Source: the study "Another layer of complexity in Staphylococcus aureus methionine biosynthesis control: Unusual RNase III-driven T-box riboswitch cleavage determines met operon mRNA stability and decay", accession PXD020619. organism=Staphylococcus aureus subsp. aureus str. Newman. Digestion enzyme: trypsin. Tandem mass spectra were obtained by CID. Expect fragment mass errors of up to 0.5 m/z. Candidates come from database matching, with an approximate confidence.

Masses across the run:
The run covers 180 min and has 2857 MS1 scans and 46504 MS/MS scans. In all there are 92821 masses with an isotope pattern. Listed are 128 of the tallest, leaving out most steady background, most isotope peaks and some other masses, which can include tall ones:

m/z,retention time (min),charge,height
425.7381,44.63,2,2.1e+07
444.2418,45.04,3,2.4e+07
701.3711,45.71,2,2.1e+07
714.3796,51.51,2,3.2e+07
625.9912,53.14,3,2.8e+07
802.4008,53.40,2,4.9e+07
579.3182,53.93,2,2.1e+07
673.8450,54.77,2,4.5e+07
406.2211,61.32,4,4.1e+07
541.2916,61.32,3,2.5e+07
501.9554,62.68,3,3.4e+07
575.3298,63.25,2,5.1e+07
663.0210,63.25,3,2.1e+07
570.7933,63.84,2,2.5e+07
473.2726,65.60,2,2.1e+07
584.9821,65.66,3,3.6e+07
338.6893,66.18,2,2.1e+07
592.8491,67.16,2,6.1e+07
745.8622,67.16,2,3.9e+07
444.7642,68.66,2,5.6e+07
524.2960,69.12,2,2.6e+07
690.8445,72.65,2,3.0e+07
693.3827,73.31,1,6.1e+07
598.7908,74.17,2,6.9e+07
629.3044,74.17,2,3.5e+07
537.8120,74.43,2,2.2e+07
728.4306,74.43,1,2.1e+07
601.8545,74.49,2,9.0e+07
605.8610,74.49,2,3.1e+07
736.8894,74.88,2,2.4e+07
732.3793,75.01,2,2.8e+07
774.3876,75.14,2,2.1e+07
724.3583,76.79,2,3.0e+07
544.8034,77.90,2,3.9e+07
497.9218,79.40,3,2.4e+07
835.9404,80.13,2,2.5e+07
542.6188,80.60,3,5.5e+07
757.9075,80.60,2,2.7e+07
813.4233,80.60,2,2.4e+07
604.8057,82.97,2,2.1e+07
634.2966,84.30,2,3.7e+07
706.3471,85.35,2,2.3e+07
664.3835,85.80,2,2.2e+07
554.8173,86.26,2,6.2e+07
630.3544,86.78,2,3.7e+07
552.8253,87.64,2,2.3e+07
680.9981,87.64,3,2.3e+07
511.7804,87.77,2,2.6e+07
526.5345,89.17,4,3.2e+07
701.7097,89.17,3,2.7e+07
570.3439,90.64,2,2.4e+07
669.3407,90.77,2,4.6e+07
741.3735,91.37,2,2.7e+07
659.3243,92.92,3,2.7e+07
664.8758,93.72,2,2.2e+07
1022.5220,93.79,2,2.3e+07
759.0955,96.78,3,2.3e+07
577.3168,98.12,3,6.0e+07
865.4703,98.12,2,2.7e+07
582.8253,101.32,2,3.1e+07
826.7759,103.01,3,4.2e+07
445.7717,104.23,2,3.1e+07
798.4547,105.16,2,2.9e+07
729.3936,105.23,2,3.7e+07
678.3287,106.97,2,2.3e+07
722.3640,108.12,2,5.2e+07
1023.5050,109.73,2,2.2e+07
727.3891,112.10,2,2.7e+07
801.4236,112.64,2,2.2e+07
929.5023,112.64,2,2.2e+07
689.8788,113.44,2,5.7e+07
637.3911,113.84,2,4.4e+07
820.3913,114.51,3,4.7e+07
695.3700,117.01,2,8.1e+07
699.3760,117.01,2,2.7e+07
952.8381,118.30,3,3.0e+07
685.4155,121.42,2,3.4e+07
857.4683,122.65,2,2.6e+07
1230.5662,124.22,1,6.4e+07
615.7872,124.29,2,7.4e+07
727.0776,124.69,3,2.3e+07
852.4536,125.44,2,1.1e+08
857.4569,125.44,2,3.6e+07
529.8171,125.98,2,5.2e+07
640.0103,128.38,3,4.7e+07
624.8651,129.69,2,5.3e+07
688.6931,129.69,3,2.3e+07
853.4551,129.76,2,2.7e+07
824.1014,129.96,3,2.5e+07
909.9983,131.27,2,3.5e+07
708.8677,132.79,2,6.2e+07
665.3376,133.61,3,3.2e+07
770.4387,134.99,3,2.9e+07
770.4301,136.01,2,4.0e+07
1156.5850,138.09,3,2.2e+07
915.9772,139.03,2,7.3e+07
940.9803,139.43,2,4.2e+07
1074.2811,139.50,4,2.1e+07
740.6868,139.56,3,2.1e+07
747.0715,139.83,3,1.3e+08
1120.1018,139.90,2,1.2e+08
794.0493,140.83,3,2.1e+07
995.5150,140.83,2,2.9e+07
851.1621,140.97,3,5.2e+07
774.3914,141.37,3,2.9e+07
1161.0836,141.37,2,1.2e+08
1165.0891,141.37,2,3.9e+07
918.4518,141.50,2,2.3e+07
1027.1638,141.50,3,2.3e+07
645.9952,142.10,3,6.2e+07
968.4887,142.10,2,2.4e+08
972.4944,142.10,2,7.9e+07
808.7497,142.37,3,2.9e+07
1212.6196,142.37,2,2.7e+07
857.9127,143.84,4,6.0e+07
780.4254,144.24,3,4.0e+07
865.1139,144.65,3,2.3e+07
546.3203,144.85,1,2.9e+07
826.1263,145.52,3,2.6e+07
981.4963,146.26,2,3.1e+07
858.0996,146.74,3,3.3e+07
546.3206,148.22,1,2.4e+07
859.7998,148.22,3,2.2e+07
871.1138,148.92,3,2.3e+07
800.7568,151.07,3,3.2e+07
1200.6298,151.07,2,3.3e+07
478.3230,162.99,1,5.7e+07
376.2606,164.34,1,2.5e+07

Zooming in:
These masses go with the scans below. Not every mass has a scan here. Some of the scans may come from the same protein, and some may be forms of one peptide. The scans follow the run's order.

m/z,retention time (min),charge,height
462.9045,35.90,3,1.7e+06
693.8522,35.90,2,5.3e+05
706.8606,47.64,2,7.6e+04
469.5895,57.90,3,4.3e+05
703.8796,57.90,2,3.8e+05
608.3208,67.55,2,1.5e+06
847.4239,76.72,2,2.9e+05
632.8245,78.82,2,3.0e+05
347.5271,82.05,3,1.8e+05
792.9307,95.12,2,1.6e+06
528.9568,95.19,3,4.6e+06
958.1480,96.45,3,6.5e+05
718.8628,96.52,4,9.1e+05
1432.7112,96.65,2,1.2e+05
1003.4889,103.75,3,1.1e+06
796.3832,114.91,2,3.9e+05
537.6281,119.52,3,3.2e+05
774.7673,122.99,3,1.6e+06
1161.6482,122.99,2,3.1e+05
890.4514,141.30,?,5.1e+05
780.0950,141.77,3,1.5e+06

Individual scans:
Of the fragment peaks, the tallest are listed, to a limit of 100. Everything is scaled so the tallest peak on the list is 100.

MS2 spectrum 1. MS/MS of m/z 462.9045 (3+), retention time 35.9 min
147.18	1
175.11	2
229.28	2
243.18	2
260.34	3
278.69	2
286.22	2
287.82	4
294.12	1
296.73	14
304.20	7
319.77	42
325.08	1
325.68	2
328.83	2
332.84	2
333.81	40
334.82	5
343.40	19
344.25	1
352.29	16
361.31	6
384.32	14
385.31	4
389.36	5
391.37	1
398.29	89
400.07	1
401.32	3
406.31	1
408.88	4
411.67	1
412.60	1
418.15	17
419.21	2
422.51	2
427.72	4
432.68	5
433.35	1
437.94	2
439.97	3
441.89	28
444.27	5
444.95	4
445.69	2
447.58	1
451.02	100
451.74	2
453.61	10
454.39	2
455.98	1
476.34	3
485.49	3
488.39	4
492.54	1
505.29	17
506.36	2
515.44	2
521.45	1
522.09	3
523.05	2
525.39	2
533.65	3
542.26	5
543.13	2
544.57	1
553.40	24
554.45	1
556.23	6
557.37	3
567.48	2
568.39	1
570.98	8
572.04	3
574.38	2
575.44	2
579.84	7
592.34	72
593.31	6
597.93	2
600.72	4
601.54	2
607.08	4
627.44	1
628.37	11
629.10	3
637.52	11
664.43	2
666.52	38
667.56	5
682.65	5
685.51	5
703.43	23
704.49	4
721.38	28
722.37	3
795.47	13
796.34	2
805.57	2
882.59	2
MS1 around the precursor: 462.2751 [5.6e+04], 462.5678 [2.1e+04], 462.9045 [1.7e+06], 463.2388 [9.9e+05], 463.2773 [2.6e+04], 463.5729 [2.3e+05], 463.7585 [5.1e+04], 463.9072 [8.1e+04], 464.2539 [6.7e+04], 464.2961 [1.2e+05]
Peak identities: y2 304.20; y4 505.29; y5 592.34; y5^2+ 296.73; y6 721.38; y6^2+ 361.31; y8^2+ 453.61; y10^2+ 579.84; y11^2+ 637.52; b2 229.28; b5 553.40; b6 666.52; b6^2+ 333.81; b7 795.47; b7^2+ 398.29; b8^2+ 441.89; b9^2+ 485.49; y2-18 286.22; y6-18^2+ 352.29; y10-18^2+ 570.98; y11-18^2+ 628.37; y3 or y7^2+ 418.15; y4 13C 506.36; b5 13C 554.45; y5 13C 593.31; b6 13C 667.56; y6 13C 722.37; b7 13C 796.34
What it could be:
1. LDRPAIESSNER, 99%
From: Probable malate:quinone oxidoreductase 2 (mqo2, P65424)

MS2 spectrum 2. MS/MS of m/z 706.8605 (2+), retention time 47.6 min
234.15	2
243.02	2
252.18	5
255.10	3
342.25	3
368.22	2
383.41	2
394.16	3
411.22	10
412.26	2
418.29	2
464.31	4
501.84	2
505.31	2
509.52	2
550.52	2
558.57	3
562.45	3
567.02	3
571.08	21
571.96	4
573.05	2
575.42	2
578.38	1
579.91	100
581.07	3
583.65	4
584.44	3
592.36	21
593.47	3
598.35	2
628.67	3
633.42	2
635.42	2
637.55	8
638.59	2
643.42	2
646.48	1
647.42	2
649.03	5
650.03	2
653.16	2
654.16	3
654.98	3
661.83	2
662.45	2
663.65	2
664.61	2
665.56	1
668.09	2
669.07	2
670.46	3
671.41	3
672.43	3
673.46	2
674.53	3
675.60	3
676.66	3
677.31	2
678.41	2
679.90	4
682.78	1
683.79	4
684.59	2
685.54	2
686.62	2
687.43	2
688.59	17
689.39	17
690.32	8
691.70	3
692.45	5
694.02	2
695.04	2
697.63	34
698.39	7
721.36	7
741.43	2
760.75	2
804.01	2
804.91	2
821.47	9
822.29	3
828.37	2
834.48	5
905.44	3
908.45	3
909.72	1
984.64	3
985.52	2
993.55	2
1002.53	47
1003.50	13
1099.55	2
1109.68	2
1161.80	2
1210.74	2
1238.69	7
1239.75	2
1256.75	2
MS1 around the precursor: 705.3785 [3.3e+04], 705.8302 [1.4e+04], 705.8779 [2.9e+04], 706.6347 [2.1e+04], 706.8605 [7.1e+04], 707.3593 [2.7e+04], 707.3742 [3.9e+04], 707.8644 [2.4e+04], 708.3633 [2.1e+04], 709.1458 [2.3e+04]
Relative to scan 1, the neutral mass is about 26.01 Da heavier. Recurring here: scan 1's y5, y6 and y10^2+. Moved by the same mass: that scan's b2 to 255.10, b6 to 692.45, b7 to 821.47.
Peak identities: y5 592.36; y6 721.36; y7 834.48; y8 905.44; y9 1002.53; y9^2+ 501.84; y10^2+ 579.91; b2 255.10; b3 411.22; b6 692.45; b7 821.47; b8 908.45; b11 1238.69; y10-18^2+ 571.08; b3-17 394.16; b5-17 562.45; b6-18 674.53; parent-18^2+ 697.63; b3 13C 412.26; y5 13C 593.47; b7 13C 822.29; y9 13C 1003.50; b11 13C 1239.75
What it could be:
1. [Delta:H(2)C(2)]-LDRPAIESSNER, 85%
From: Probable malate:quinone oxidoreductase 2 (mqo2, P65424)

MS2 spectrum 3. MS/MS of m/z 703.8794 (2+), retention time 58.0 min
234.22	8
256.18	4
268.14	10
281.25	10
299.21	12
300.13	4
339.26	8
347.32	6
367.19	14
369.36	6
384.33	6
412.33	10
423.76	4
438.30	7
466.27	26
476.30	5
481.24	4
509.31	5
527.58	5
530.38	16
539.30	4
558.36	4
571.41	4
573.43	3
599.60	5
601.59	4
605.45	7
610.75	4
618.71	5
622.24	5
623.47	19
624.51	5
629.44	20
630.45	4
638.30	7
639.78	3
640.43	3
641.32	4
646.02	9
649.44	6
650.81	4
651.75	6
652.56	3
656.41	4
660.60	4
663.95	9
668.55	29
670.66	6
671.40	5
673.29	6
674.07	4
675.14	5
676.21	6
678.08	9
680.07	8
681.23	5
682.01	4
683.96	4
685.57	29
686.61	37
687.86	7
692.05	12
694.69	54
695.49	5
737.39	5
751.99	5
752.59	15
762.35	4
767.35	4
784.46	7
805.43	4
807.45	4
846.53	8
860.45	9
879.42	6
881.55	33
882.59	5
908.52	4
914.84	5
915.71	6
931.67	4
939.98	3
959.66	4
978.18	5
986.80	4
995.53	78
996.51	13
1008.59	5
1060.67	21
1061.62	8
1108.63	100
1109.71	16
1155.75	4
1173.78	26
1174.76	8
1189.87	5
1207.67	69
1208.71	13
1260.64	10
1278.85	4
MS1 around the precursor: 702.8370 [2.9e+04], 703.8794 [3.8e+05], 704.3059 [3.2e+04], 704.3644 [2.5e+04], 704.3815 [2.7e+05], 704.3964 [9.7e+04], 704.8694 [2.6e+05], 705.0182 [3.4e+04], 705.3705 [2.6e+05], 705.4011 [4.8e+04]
Peak identities: y2 234.22; y3 347.32; y4 476.30; y5 623.47; y6 752.59; y7 881.55; y8 995.53; y9 1108.63; y10 1207.67; y11^2+ 668.55; b3 299.21; b4 412.33; b7 784.46; b8 931.67; b9 1060.67; b10 1173.78; b11 1260.64; y5-18 605.45; b3-18 281.25; b5-17 509.31; b10-18 1155.75; a4 384.33; parent-18^2+ 694.69; y5 13C 624.51; y7 13C 882.59; y8 13C 996.51; b9 13C 1061.62; y9 13C 1109.71; b10 13C 1174.76; y10 13C 1208.71
What it could be:
1. AKVINEEFEISK, 99%
From: Probable malate:quinone oxidoreductase 2 (mqo2, P65424)

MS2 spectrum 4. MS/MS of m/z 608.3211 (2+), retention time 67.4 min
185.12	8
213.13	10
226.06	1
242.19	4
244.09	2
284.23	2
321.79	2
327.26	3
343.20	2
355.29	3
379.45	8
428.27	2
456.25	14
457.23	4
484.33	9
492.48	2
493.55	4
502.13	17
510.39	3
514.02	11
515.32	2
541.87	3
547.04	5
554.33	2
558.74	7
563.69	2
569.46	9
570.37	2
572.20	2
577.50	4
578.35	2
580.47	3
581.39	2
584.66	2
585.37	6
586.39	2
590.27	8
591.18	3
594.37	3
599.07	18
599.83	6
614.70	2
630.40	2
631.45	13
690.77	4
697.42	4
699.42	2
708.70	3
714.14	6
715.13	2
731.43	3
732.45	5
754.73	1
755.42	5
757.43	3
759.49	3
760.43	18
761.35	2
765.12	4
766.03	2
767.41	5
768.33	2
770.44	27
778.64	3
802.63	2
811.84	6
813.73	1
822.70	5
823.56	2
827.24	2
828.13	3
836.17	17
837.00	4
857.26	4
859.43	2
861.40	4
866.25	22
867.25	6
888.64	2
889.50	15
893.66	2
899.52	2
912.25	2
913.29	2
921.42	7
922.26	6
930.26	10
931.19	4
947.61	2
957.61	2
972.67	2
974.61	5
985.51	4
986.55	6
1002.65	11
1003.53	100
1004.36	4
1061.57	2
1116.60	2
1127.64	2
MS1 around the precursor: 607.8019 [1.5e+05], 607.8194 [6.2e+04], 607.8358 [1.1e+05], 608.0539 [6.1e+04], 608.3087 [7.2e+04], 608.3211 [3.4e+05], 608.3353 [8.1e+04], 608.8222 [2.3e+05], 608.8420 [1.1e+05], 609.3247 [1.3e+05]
Peak identities: y2 242.19; y3 355.29; y4 484.33; y5 631.45; y6 760.43; y7 889.50; y8 1003.53; y9 1116.60; b2 213.13; b3 327.26; b4 456.25; b5 585.37; b6 732.45; b7 861.40; b8 974.61; b9 1061.57; y8-18 985.51; y8-17 986.55; a2 185.12; a4 428.27; b4 13C 457.23; b5 13C 586.39; y6 13C 761.35; y8 13C 1004.36
What it could be:
1. VINEEFEISK[Label:13C(6)15N(2)], 99%
From: Probable malate:quinone oxidoreductase 2 (mqo2, P65424)

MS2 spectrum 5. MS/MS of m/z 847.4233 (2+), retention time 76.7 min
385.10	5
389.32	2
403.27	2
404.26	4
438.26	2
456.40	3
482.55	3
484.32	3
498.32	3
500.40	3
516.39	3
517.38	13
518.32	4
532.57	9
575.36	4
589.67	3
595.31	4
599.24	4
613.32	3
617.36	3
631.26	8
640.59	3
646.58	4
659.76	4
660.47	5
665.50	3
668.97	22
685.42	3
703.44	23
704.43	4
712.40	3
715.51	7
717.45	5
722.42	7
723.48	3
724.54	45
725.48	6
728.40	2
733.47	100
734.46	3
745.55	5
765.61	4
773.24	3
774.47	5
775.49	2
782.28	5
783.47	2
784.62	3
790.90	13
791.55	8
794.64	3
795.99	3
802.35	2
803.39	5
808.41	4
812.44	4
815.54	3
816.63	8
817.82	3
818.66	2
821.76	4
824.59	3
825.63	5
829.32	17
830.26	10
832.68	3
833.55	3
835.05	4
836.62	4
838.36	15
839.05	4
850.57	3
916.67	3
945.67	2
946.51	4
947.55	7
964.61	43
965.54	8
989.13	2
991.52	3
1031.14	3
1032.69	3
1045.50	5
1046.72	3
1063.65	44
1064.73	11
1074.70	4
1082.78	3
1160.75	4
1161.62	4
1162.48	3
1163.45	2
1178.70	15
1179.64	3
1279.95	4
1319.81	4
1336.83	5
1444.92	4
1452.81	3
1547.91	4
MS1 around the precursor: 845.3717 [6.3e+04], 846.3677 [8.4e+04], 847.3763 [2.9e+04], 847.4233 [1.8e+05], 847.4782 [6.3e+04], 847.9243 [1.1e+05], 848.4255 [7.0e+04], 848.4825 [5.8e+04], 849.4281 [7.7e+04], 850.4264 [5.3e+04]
Peak identities: y3 404.26; y4 517.38; y5 646.58; y6 703.44; y7 850.57; y8 964.61; y9 1063.65; y9^2+ 532.57; y10 1178.70; y12^2+ 668.97; y13^2+ 733.47; y14^2+ 790.90; b5 516.39; b6 631.26; b9 991.52; b14 1547.91; y4-17 500.40; y6-18 685.42; y8-18 946.51; y8-17 947.55; y13-18^2+ 724.54; b5-18 498.32; b6-18 613.32; b7-18 712.40; parent-18^2+ 838.36; y4 13C 518.32; y6 13C 704.43; y8 13C 965.54; y9 13C 1064.73; y10 13C 1179.64
What it could be:
1. IDEGTDVNFGELTRK, 99%
From: Probable malate:quinone oxidoreductase 2 (mqo2, P65424)

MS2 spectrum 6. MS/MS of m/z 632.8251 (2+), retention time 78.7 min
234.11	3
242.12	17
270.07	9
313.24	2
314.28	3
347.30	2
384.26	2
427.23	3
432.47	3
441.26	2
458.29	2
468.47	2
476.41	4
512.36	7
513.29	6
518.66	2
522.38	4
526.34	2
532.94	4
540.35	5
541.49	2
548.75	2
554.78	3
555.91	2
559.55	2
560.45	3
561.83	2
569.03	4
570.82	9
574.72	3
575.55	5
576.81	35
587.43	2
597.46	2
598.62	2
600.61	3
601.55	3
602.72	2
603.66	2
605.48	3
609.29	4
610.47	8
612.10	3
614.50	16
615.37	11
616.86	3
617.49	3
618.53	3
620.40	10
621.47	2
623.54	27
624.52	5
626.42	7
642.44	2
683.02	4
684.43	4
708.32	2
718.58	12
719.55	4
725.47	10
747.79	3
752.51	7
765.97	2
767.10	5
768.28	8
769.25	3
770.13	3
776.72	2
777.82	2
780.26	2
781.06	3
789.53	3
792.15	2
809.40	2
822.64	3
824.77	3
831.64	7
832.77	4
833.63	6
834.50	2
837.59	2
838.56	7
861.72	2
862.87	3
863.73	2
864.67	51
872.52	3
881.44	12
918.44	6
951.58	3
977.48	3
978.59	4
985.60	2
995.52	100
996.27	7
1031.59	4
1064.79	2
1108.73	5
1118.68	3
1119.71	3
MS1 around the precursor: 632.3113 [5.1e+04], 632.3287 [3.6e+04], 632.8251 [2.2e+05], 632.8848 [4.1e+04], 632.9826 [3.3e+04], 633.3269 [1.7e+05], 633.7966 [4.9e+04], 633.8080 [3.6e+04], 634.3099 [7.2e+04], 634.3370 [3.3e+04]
Against scan 3, this peptide measures about 142.11 Da lighter. Recurring here: that scan's y2, y3, y4, y7 and y8. Moved by the same mass: scan 3's b4 to 270.07 (b2 here), b8 to 789.53 (b6 here), b9 to 918.44 (b7 here), b10 to 1031.59 (b8 here), b11 to 1118.68 (b9 here).
Peak identities: y2 234.11; y3 347.30; y4 476.41; y7 881.44; y8 995.52; b2 270.07; b3 384.26; b4 513.29; b6 789.53; b7 918.44; b8 1031.59; b9 1118.68; y4-18 458.29; y8-18 977.48; a2 242.12
What it could be:
1. [Carbamidomethyl]-VINEEFEISK, 85%
From: Probable malate:quinone oxidoreductase 2 (mqo2, P65424)

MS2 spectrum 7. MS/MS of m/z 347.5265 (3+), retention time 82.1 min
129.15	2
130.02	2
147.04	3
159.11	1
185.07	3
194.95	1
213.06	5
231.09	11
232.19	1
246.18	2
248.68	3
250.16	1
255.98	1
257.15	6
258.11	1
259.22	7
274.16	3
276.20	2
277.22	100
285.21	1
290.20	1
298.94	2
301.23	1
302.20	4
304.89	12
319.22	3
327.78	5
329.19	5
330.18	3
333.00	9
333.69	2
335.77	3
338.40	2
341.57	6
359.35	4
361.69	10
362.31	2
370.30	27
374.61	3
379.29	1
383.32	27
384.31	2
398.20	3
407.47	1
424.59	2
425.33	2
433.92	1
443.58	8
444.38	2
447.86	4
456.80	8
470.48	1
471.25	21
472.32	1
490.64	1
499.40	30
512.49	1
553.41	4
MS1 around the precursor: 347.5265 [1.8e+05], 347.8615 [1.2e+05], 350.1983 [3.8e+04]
Peak identities: y1 147.04; y3 359.35; y4^2+ 248.68; y5 553.41; y5^2+ 277.22; y6^2+ 370.30; b2 302.20; b7^2+ 447.86; b3-17 471.25; b5-18^2+ 333.00; a2 274.16; b3-17 13C 472.32
What it could be:
1. [Delta:H(2)C(2)]-QFWGHLVK, 70%
From: Probable malate:quinone oxidoreductase 2 (mqo2, P65424), if the peptide is right

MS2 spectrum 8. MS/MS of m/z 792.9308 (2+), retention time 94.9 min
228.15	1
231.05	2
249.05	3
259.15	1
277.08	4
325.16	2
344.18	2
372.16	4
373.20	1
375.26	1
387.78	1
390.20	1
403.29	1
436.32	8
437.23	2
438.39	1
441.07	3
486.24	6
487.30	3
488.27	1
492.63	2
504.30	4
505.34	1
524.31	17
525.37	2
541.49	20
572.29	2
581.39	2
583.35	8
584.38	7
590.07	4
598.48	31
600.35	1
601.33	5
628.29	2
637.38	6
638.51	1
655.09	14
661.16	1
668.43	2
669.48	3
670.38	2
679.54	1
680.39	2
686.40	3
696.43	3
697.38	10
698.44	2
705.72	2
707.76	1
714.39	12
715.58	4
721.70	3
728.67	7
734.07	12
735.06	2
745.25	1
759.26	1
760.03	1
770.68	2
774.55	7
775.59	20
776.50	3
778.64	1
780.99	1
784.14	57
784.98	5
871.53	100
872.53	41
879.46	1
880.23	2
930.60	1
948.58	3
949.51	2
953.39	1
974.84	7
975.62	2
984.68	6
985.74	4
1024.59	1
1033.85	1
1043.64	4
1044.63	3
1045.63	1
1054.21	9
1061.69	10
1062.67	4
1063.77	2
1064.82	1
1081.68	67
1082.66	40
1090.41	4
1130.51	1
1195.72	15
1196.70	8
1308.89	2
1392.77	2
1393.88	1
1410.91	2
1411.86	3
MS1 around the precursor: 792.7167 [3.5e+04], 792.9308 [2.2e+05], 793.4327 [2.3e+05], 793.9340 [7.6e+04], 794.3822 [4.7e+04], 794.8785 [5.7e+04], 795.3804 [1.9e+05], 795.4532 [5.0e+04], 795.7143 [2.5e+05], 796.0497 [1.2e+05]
Peak identities: y4 524.31; y5 637.38; y6 774.55; y7 871.53; y7^2+ 436.32; y8 984.68; y9 1081.68; y9^2+ 541.49; y10 1195.72; y10^2+ 598.48; y11 1308.89; y11^2+ 655.09; y12^2+ 728.67; b2 277.08; b4 504.30; b5 601.33; b6 714.39; b8 948.58; b9 1061.69; b12 1410.91; b3-18 372.16; b4-18 486.24; b5-18 583.35; b6-18 696.43; b6-17 697.38; b9-18 1043.64; a6 686.40; parent-18^2+ 784.14; b3-18 13C 373.20; b4 13C 505.34; y4 13C 525.37; y5 13C 638.51; b6-17 13C 698.44; b6 13C 715.58; y7 13C 872.53; b8 13C 949.51; y8 13C 985.74; b9 13C 1062.67; y9 13C 1082.66; y10 13C 1196.70
What it could be:
1. EFINPLPHISYVR, 99%
From: Probable malate:quinone oxidoreductase 2 (mqo2, P65424)

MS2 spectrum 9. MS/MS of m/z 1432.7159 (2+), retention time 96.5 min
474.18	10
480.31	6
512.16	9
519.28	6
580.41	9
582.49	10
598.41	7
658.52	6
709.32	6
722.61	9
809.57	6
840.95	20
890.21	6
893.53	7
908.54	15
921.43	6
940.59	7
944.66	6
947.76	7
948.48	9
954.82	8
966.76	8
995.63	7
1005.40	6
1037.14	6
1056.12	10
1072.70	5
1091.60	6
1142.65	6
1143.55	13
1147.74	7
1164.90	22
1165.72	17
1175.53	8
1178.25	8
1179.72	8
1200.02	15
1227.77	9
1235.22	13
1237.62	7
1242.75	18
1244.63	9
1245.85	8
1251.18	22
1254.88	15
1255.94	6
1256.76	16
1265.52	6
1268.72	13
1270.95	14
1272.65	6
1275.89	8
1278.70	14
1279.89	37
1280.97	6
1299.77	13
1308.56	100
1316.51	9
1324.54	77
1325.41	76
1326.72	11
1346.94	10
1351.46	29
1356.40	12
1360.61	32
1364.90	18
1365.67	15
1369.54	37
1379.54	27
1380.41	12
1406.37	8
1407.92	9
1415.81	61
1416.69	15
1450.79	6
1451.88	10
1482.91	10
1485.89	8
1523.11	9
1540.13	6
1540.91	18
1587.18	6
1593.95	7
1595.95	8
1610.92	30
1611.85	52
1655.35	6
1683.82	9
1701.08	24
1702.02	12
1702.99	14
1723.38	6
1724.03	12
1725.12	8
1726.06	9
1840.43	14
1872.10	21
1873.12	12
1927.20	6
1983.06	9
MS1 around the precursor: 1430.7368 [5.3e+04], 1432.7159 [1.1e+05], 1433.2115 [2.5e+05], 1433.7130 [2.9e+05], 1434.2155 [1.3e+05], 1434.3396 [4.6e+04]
Peak identities: y5 598.41; y10 1164.90; y11 1278.70; y14 1610.92; y15 1724.03; b5 512.16; b7 722.61; b8 809.57; b12 1254.88; b14 1485.89; b16 1701.08; b24^2+ 1324.54; y5-18 580.41; y6-18 709.32; y10-17 1147.74; y14-17 1593.95; b12-17 1237.62; b16-17 1683.82; a10 966.76; y10 13C 1165.72; b12 13C 1255.94; b16 13C 1702.02; y15 13C 1725.12
What it could be:
1. HLGGFPISGQFLAC[Carbamidomethyl]TNPQVIEQHDAK, 90%
From: Probable malate:quinone oxidoreductase 2 (mqo2, P65424)

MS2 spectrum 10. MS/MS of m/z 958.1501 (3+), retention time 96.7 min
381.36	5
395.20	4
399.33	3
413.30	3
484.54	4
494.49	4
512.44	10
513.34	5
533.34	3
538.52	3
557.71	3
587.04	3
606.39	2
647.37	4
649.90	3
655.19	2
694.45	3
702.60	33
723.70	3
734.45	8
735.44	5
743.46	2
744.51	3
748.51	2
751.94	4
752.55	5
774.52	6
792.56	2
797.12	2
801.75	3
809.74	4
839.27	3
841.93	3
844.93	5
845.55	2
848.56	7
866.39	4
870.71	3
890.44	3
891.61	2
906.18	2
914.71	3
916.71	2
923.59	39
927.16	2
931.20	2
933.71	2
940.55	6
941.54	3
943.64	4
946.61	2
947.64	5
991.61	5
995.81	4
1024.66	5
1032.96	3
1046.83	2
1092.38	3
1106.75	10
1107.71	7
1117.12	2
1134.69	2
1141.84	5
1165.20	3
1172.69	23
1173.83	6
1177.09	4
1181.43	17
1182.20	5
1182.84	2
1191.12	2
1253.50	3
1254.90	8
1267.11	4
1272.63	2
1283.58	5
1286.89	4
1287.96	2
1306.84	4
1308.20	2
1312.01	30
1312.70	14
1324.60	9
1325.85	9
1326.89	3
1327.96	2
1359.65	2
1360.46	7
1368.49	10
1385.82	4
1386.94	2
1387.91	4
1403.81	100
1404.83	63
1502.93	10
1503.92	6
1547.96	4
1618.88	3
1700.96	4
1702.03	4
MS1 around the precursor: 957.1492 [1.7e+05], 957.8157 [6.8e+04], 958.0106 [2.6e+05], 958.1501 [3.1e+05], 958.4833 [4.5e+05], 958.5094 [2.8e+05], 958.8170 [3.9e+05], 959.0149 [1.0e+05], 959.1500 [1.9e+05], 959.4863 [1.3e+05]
Against scan 9, the neutral mass is about 8.01 Da heavier. Recurring here: that scan's b5, b16 and b24^2+. Shifted by that mass: scan 9's y5 to 606.39, y10 to 1172.69, y11 to 1286.89, y14 to 1618.88.
Peak identities: y5 606.39; y8 947.64; y10 1172.69; y11 1286.89; y12 1387.91; y13 1547.96; y13^2+ 774.52; y14 1618.88; y21^2+ 1181.43; y24^2+ 1312.01; y25^2+ 1368.49; b5 512.44; b11 1141.84; b13 1325.85; b14^2+ 743.46; b16 1700.96; b24^2+ 1324.60; y10 13C 1173.83; y11 13C 1287.96; b13 13C 1326.89; b16 13C 1702.03
What it could be:
1. HLGGFPISGQFLAC[Carbamidomethyl]TNPQVIEQHDAK[Label:13C(6)15N(2)], 99%
From: Probable malate:quinone oxidoreductase 2 (mqo2, P65424)

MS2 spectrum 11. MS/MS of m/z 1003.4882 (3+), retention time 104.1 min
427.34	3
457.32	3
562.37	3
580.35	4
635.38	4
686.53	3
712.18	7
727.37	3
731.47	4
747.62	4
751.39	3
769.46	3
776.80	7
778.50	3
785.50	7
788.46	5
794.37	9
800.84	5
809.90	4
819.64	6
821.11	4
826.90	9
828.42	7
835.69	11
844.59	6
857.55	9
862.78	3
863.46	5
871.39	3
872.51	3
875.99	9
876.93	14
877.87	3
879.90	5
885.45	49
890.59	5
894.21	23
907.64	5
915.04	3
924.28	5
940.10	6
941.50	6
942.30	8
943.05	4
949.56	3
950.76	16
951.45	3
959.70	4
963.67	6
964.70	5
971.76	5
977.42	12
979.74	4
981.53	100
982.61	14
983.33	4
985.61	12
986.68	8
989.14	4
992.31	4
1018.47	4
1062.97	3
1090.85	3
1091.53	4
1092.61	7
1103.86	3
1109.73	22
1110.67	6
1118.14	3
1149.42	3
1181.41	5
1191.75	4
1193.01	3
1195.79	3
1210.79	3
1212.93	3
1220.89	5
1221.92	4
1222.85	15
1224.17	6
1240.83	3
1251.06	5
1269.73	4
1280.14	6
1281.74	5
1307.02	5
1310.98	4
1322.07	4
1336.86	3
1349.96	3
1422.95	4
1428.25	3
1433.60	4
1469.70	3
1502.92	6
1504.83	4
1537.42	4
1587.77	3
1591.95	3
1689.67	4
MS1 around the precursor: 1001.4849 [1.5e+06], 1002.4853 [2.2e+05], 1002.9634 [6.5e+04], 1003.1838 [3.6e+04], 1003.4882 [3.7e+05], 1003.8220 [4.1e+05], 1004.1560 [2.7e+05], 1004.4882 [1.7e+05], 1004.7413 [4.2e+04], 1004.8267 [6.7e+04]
Peak identities: y7 769.46; y9 981.53; y10 1109.73; y11 1222.85; b9 794.37; b17^2+ 894.21; b18^2+ 950.76; y7-18 751.39; y10-18 1091.53; b16-18^2+ 835.69; y9 13C 982.61; y10 13C 1110.67
What it could be:
1. NNAGTGHAALC[Carbamidomethyl]ELNYTVLQPDGSIDIEK[Label:13C(6)15N(2)], 90%
From: Probable malate:quinone oxidoreductase 2 (mqo2, P65424)

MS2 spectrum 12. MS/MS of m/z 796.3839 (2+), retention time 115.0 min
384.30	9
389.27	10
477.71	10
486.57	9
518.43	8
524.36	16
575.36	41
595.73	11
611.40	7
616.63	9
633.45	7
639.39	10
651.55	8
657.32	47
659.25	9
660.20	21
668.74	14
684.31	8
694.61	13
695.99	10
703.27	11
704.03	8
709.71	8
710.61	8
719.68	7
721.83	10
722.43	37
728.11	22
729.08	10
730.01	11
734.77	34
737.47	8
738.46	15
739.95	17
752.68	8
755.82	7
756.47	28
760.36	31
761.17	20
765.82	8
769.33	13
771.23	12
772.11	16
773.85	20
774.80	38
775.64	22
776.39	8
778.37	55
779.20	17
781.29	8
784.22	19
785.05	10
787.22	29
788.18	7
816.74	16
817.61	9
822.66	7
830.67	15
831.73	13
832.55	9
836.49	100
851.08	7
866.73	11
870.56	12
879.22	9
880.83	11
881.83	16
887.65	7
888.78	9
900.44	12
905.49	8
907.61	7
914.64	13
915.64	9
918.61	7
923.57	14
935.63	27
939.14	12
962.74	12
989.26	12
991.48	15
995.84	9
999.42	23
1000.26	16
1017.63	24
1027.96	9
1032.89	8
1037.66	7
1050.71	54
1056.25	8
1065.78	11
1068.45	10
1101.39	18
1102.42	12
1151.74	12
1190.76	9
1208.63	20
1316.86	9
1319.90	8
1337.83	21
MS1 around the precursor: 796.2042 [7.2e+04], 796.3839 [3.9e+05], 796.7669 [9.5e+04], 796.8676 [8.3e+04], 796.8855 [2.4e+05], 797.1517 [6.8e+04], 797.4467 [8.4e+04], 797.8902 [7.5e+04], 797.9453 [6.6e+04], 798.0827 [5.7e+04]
Peak identities: y3 389.27; y4 518.43; y5 575.36; y6 722.43; y7 836.49; y8 935.63; y9 1050.71; y10 1151.74; y11 1208.63; y12 1337.83; b3 384.30; b6 657.32; b7 756.47; b8 870.56; b9 1017.63; y8-17 918.61; b5-18 524.36; b6-18 639.39; b7-18 738.46
What it could be:
1. [Delta:H(2)C(2)]-IDEGTDVNFGELTR, 70%
From: Probable malate:quinone oxidoreductase 2 (mqo2, P65424), if the peptide is right

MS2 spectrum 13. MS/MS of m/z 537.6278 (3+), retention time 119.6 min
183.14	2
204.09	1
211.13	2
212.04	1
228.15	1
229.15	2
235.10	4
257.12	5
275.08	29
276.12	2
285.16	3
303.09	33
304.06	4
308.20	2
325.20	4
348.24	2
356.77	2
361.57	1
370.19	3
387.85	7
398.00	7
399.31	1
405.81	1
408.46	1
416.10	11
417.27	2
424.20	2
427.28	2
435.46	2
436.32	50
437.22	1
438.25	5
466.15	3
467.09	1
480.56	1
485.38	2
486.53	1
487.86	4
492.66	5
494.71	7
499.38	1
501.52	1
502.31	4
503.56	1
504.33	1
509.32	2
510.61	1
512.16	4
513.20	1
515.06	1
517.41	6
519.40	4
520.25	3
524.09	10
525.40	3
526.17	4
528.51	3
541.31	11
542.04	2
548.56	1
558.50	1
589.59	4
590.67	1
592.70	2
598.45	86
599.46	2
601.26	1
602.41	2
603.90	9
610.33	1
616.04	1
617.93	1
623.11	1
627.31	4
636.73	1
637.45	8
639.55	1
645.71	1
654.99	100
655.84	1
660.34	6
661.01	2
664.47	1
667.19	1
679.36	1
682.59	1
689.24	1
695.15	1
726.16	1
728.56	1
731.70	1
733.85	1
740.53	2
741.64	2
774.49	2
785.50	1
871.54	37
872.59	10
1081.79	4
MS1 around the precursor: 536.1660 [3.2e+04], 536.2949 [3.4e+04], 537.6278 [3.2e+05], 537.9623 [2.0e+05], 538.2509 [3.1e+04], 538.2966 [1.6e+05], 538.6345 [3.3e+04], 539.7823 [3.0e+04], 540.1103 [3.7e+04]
Compared with scan 8, this peptide measures about 26.01 Da heavier. Recurring here: that scan's y4, y5, y7, y7^2+, y9, y9^2+, y10^2+ and y11^2+. Moved by the same mass: scan 8's b2 to 303.09, b5 to 627.31, b6 to 740.53.
Peak identities: y4 524.09; y5 637.45; y6^2+ 387.85; y7 871.54; y7^2+ 436.32; y9 1081.79; y9^2+ 541.31; y10^2+ 598.45; y11^2+ 654.99; b2 303.09; b3 416.10; b5 627.31; b6 740.53; b8^2+ 487.86; y2-17 257.12; b2-18 285.16; b4-18 512.16; a2 275.08; b3 13C 417.27; b4-18 13C 513.20; y7 13C 872.59
What it could be:
1. [Delta:H(2)C(2)]-EFINPLPHISYVR, 80%
From: Probable malate:quinone oxidoreductase 2 (mqo2, P65424), if the peptide is right

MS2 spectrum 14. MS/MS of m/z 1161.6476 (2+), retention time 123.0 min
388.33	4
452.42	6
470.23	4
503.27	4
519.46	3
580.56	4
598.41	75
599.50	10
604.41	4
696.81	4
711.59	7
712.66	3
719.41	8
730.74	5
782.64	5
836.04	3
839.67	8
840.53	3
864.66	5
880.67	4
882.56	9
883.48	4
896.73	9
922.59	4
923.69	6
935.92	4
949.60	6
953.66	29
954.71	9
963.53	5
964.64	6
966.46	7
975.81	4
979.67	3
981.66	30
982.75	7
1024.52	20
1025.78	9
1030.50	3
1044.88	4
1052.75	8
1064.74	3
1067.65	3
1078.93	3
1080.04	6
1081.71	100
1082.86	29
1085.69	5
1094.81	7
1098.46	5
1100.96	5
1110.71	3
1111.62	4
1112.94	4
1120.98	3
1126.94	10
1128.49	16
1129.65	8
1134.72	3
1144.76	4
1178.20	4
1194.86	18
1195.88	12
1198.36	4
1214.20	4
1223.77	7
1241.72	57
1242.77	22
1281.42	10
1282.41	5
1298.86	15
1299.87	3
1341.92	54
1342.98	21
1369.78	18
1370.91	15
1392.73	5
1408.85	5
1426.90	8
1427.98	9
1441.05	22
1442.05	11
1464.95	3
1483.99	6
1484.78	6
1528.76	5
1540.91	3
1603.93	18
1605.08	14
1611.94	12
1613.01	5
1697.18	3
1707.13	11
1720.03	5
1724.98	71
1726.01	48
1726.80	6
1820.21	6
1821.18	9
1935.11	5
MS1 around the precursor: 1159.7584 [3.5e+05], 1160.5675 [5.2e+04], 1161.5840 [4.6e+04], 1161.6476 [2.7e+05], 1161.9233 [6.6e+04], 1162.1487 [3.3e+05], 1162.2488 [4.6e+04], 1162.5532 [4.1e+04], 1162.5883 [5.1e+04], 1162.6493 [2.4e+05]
Peak identities: y3 388.33; y5 598.41; y6 711.59; y7 782.64; y8 839.67; y9 896.73; y10 953.66; y12 1081.71; y13 1194.86; y14 1341.92; y15 1441.05; y16 1603.93; y18 1820.21; b4 503.27; b5 604.41; b6 719.41; b7 882.56; b8 981.66; b9 1128.49; b10 1241.72; b11 1298.86; b12 1369.78; b13 1426.90; b14 1483.99; b15 1540.91; b16 1611.94; b17 1724.98; b19 1935.11; y5-18 580.56; y12-17 1064.74; b7-18 864.66; b8-18 963.53; b8-17 964.64; b9-18 1110.71; b9-17 1111.62; b10-18 1223.77; b13-18 1408.85; b17-18 1707.13; y11 or y20^2+ 1024.52; y5 13C 599.50; y6 13C 712.66; y8 13C 840.53; b7 13C 883.48; y10 13C 954.71; b8 13C 982.75; y12 13C 1082.86; b9 13C 1129.65; y13 13C 1195.88; b10 13C 1242.77; b11 13C 1299.87; y14 13C 1342.98; b12 13C 1370.91; y15 13C 1442.05; y16 13C 1605.08; b16 13C 1613.01; b17 13C 1726.01
What it could be:
1. FKQVTDYVFIGAGGGAIPLLQK, 99%
From: Probable malate:quinone oxidoreductase 2 (mqo2, P65424)

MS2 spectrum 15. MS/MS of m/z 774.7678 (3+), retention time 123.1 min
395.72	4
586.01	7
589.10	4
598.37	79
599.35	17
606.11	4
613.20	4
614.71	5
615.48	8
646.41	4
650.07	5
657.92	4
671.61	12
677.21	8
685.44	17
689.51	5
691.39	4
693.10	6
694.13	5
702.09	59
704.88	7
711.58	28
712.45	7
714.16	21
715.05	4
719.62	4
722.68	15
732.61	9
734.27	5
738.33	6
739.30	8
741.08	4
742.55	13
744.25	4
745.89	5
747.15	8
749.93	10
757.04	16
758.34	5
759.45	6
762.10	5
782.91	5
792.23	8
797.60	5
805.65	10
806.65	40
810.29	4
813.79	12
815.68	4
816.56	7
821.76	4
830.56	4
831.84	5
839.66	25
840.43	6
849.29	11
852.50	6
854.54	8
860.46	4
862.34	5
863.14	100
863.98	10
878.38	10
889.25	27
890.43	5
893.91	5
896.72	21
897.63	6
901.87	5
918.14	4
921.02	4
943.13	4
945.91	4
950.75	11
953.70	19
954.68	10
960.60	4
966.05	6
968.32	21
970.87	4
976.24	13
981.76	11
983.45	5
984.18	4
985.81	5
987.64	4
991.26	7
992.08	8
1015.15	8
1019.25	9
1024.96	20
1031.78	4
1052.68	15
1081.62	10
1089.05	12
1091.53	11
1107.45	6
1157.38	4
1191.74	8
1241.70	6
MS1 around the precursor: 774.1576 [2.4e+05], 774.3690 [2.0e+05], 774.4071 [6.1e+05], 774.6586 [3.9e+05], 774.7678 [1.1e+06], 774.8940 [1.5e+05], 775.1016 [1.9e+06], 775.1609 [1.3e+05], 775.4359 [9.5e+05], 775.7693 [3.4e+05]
The same neutral mass as scan 14, in a different charge state and at about the same time. Shared peaks include scan 14's b6, b8, b10, y6, y8, y9, y10 and y12.
Peak identities: y6 711.58; y8 839.66; y9 896.72; y10 953.70; y12 1081.62; y14^2+ 671.61; b6 719.62; b8 981.76; b10 1241.70; b12^2+ 685.44; b13^2+ 714.16; b14^2+ 742.55; b16^2+ 806.65; b17^2+ 863.14; b19^2+ 968.32; b21^2+ 1089.05; b20^2+ or y11 1024.96; y6 13C 712.45; y9 13C 897.63; y10 13C 954.68
What it could be:
1. FKQVTDYVFIGAGGGAIPLLQK, 99%
From: Probable malate:quinone oxidoreductase 2 (mqo2, P65424)

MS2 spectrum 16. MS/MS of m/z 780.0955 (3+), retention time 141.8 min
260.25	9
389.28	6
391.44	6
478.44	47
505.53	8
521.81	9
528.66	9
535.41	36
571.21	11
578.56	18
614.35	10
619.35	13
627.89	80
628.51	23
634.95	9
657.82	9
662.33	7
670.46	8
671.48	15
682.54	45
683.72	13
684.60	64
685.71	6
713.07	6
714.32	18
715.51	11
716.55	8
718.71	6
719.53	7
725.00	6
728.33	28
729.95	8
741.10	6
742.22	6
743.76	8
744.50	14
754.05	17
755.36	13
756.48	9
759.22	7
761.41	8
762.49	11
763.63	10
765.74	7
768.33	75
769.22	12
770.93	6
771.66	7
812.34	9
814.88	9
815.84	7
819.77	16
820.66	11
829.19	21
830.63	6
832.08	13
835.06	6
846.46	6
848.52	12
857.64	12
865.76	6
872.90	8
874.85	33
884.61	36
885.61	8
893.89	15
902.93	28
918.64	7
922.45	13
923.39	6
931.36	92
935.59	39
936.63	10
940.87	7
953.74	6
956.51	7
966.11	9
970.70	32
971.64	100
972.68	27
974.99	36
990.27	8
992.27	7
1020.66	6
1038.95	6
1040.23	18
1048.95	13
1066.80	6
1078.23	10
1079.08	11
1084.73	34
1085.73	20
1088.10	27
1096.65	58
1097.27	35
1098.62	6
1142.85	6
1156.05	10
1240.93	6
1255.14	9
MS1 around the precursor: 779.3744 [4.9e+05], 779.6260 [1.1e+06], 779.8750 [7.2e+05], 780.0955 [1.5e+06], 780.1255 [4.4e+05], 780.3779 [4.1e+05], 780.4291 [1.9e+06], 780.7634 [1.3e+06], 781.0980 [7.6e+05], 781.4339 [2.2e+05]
Peak identities: y2 260.25; y3 391.44; y4 478.44; y5 535.41; y6 682.54; y8 884.61; y9 971.64; y10 1084.73; y12 1240.93; b7 744.50; b8 857.64; b9 970.70; b11 1098.62; b12^2+ 578.56; b13^2+ 627.89; b14^2+ 684.60; b15^2+ 728.33; b17^2+ 829.19; b18^2+ 902.93; b19^2+ 931.36; b20^2+ 974.99; b21^2+ 1040.23; b22^2+ 1096.65; y6 13C 683.72; y8 13C 885.61; y9 13C 972.68; y10 13C 1085.73
What it could be:
1. SNSKDIVLIGAGVLSTTFGSMLK, 99%
From: Probable malate:quinone oxidoreductase 2 (mqo2, P65424)

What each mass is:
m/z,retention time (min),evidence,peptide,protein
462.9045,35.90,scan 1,LDRPAIESSNER,mqo2
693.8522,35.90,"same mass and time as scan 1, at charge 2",LDRPAIESSNER,mqo2
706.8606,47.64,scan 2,[Delta:H(2)C(2)]-LDRPAIESSNER,mqo2
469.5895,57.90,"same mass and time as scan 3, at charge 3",AKVINEEFEISK,mqo2
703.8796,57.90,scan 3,AKVINEEFEISK,mqo2
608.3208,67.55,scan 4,VINEEFEISK[Label:13C(6)15N(2)],mqo2
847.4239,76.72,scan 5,IDEGTDVNFGELTRK,mqo2
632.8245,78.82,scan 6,[Carbamidomethyl]-VINEEFEISK,mqo2
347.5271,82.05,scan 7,[Delta:H(2)C(2)]-QFWGHLVK (uncertain),"mqo2, if the peptide is right"
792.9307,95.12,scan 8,EFINPLPHISYVR,mqo2
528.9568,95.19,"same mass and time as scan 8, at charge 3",EFINPLPHISYVR,mqo2
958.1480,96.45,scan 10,HLGGFPISGQFLAC[Carbamidomethyl]TNPQVIEQHDAK[Label:13C(6)15N(2)],mqo2
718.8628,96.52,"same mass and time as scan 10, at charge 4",HLGGFPISGQFLAC[Carbamidomethyl]TNPQVIEQHDAK[Label:13C(6)15N(2)],mqo2
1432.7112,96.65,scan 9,HLGGFPISGQFLAC[Carbamidomethyl]TNPQVIEQHDAK,mqo2
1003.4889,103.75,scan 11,NNAGTGHAALC[Carbamidomethyl]ELNYTVLQPDGSIDIEK[Label:13C(6)15N(2)],mqo2
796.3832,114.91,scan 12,[Delta:H(2)C(2)]-IDEGTDVNFGELTR (uncertain),"mqo2, if the peptide is right"
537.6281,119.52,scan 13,[Delta:H(2)C(2)]-EFINPLPHISYVR (uncertain),"mqo2, if the peptide is right"
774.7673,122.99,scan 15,FKQVTDYVFIGAGGGAIPLLQK,mqo2
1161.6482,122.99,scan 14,FKQVTDYVFIGAGGGAIPLLQK,mqo2
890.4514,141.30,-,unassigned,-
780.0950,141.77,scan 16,SNSKDIVLIGAGVLSTTFGSMLK,mqo2

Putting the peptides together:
- Scans 1, 2, 3, 4, 5, 6, 8, 9, 10, 11, 14, 15 and 16: 9 peptides of Probable malate:quinone oxidoreductase 2 (mqo2, P65424). These scans cover residues 4-26, 40-91, 108-120, 176-190, 233-254 and 262-287 of its 498 residues. Scans 7, 12 and 13 may belong here too.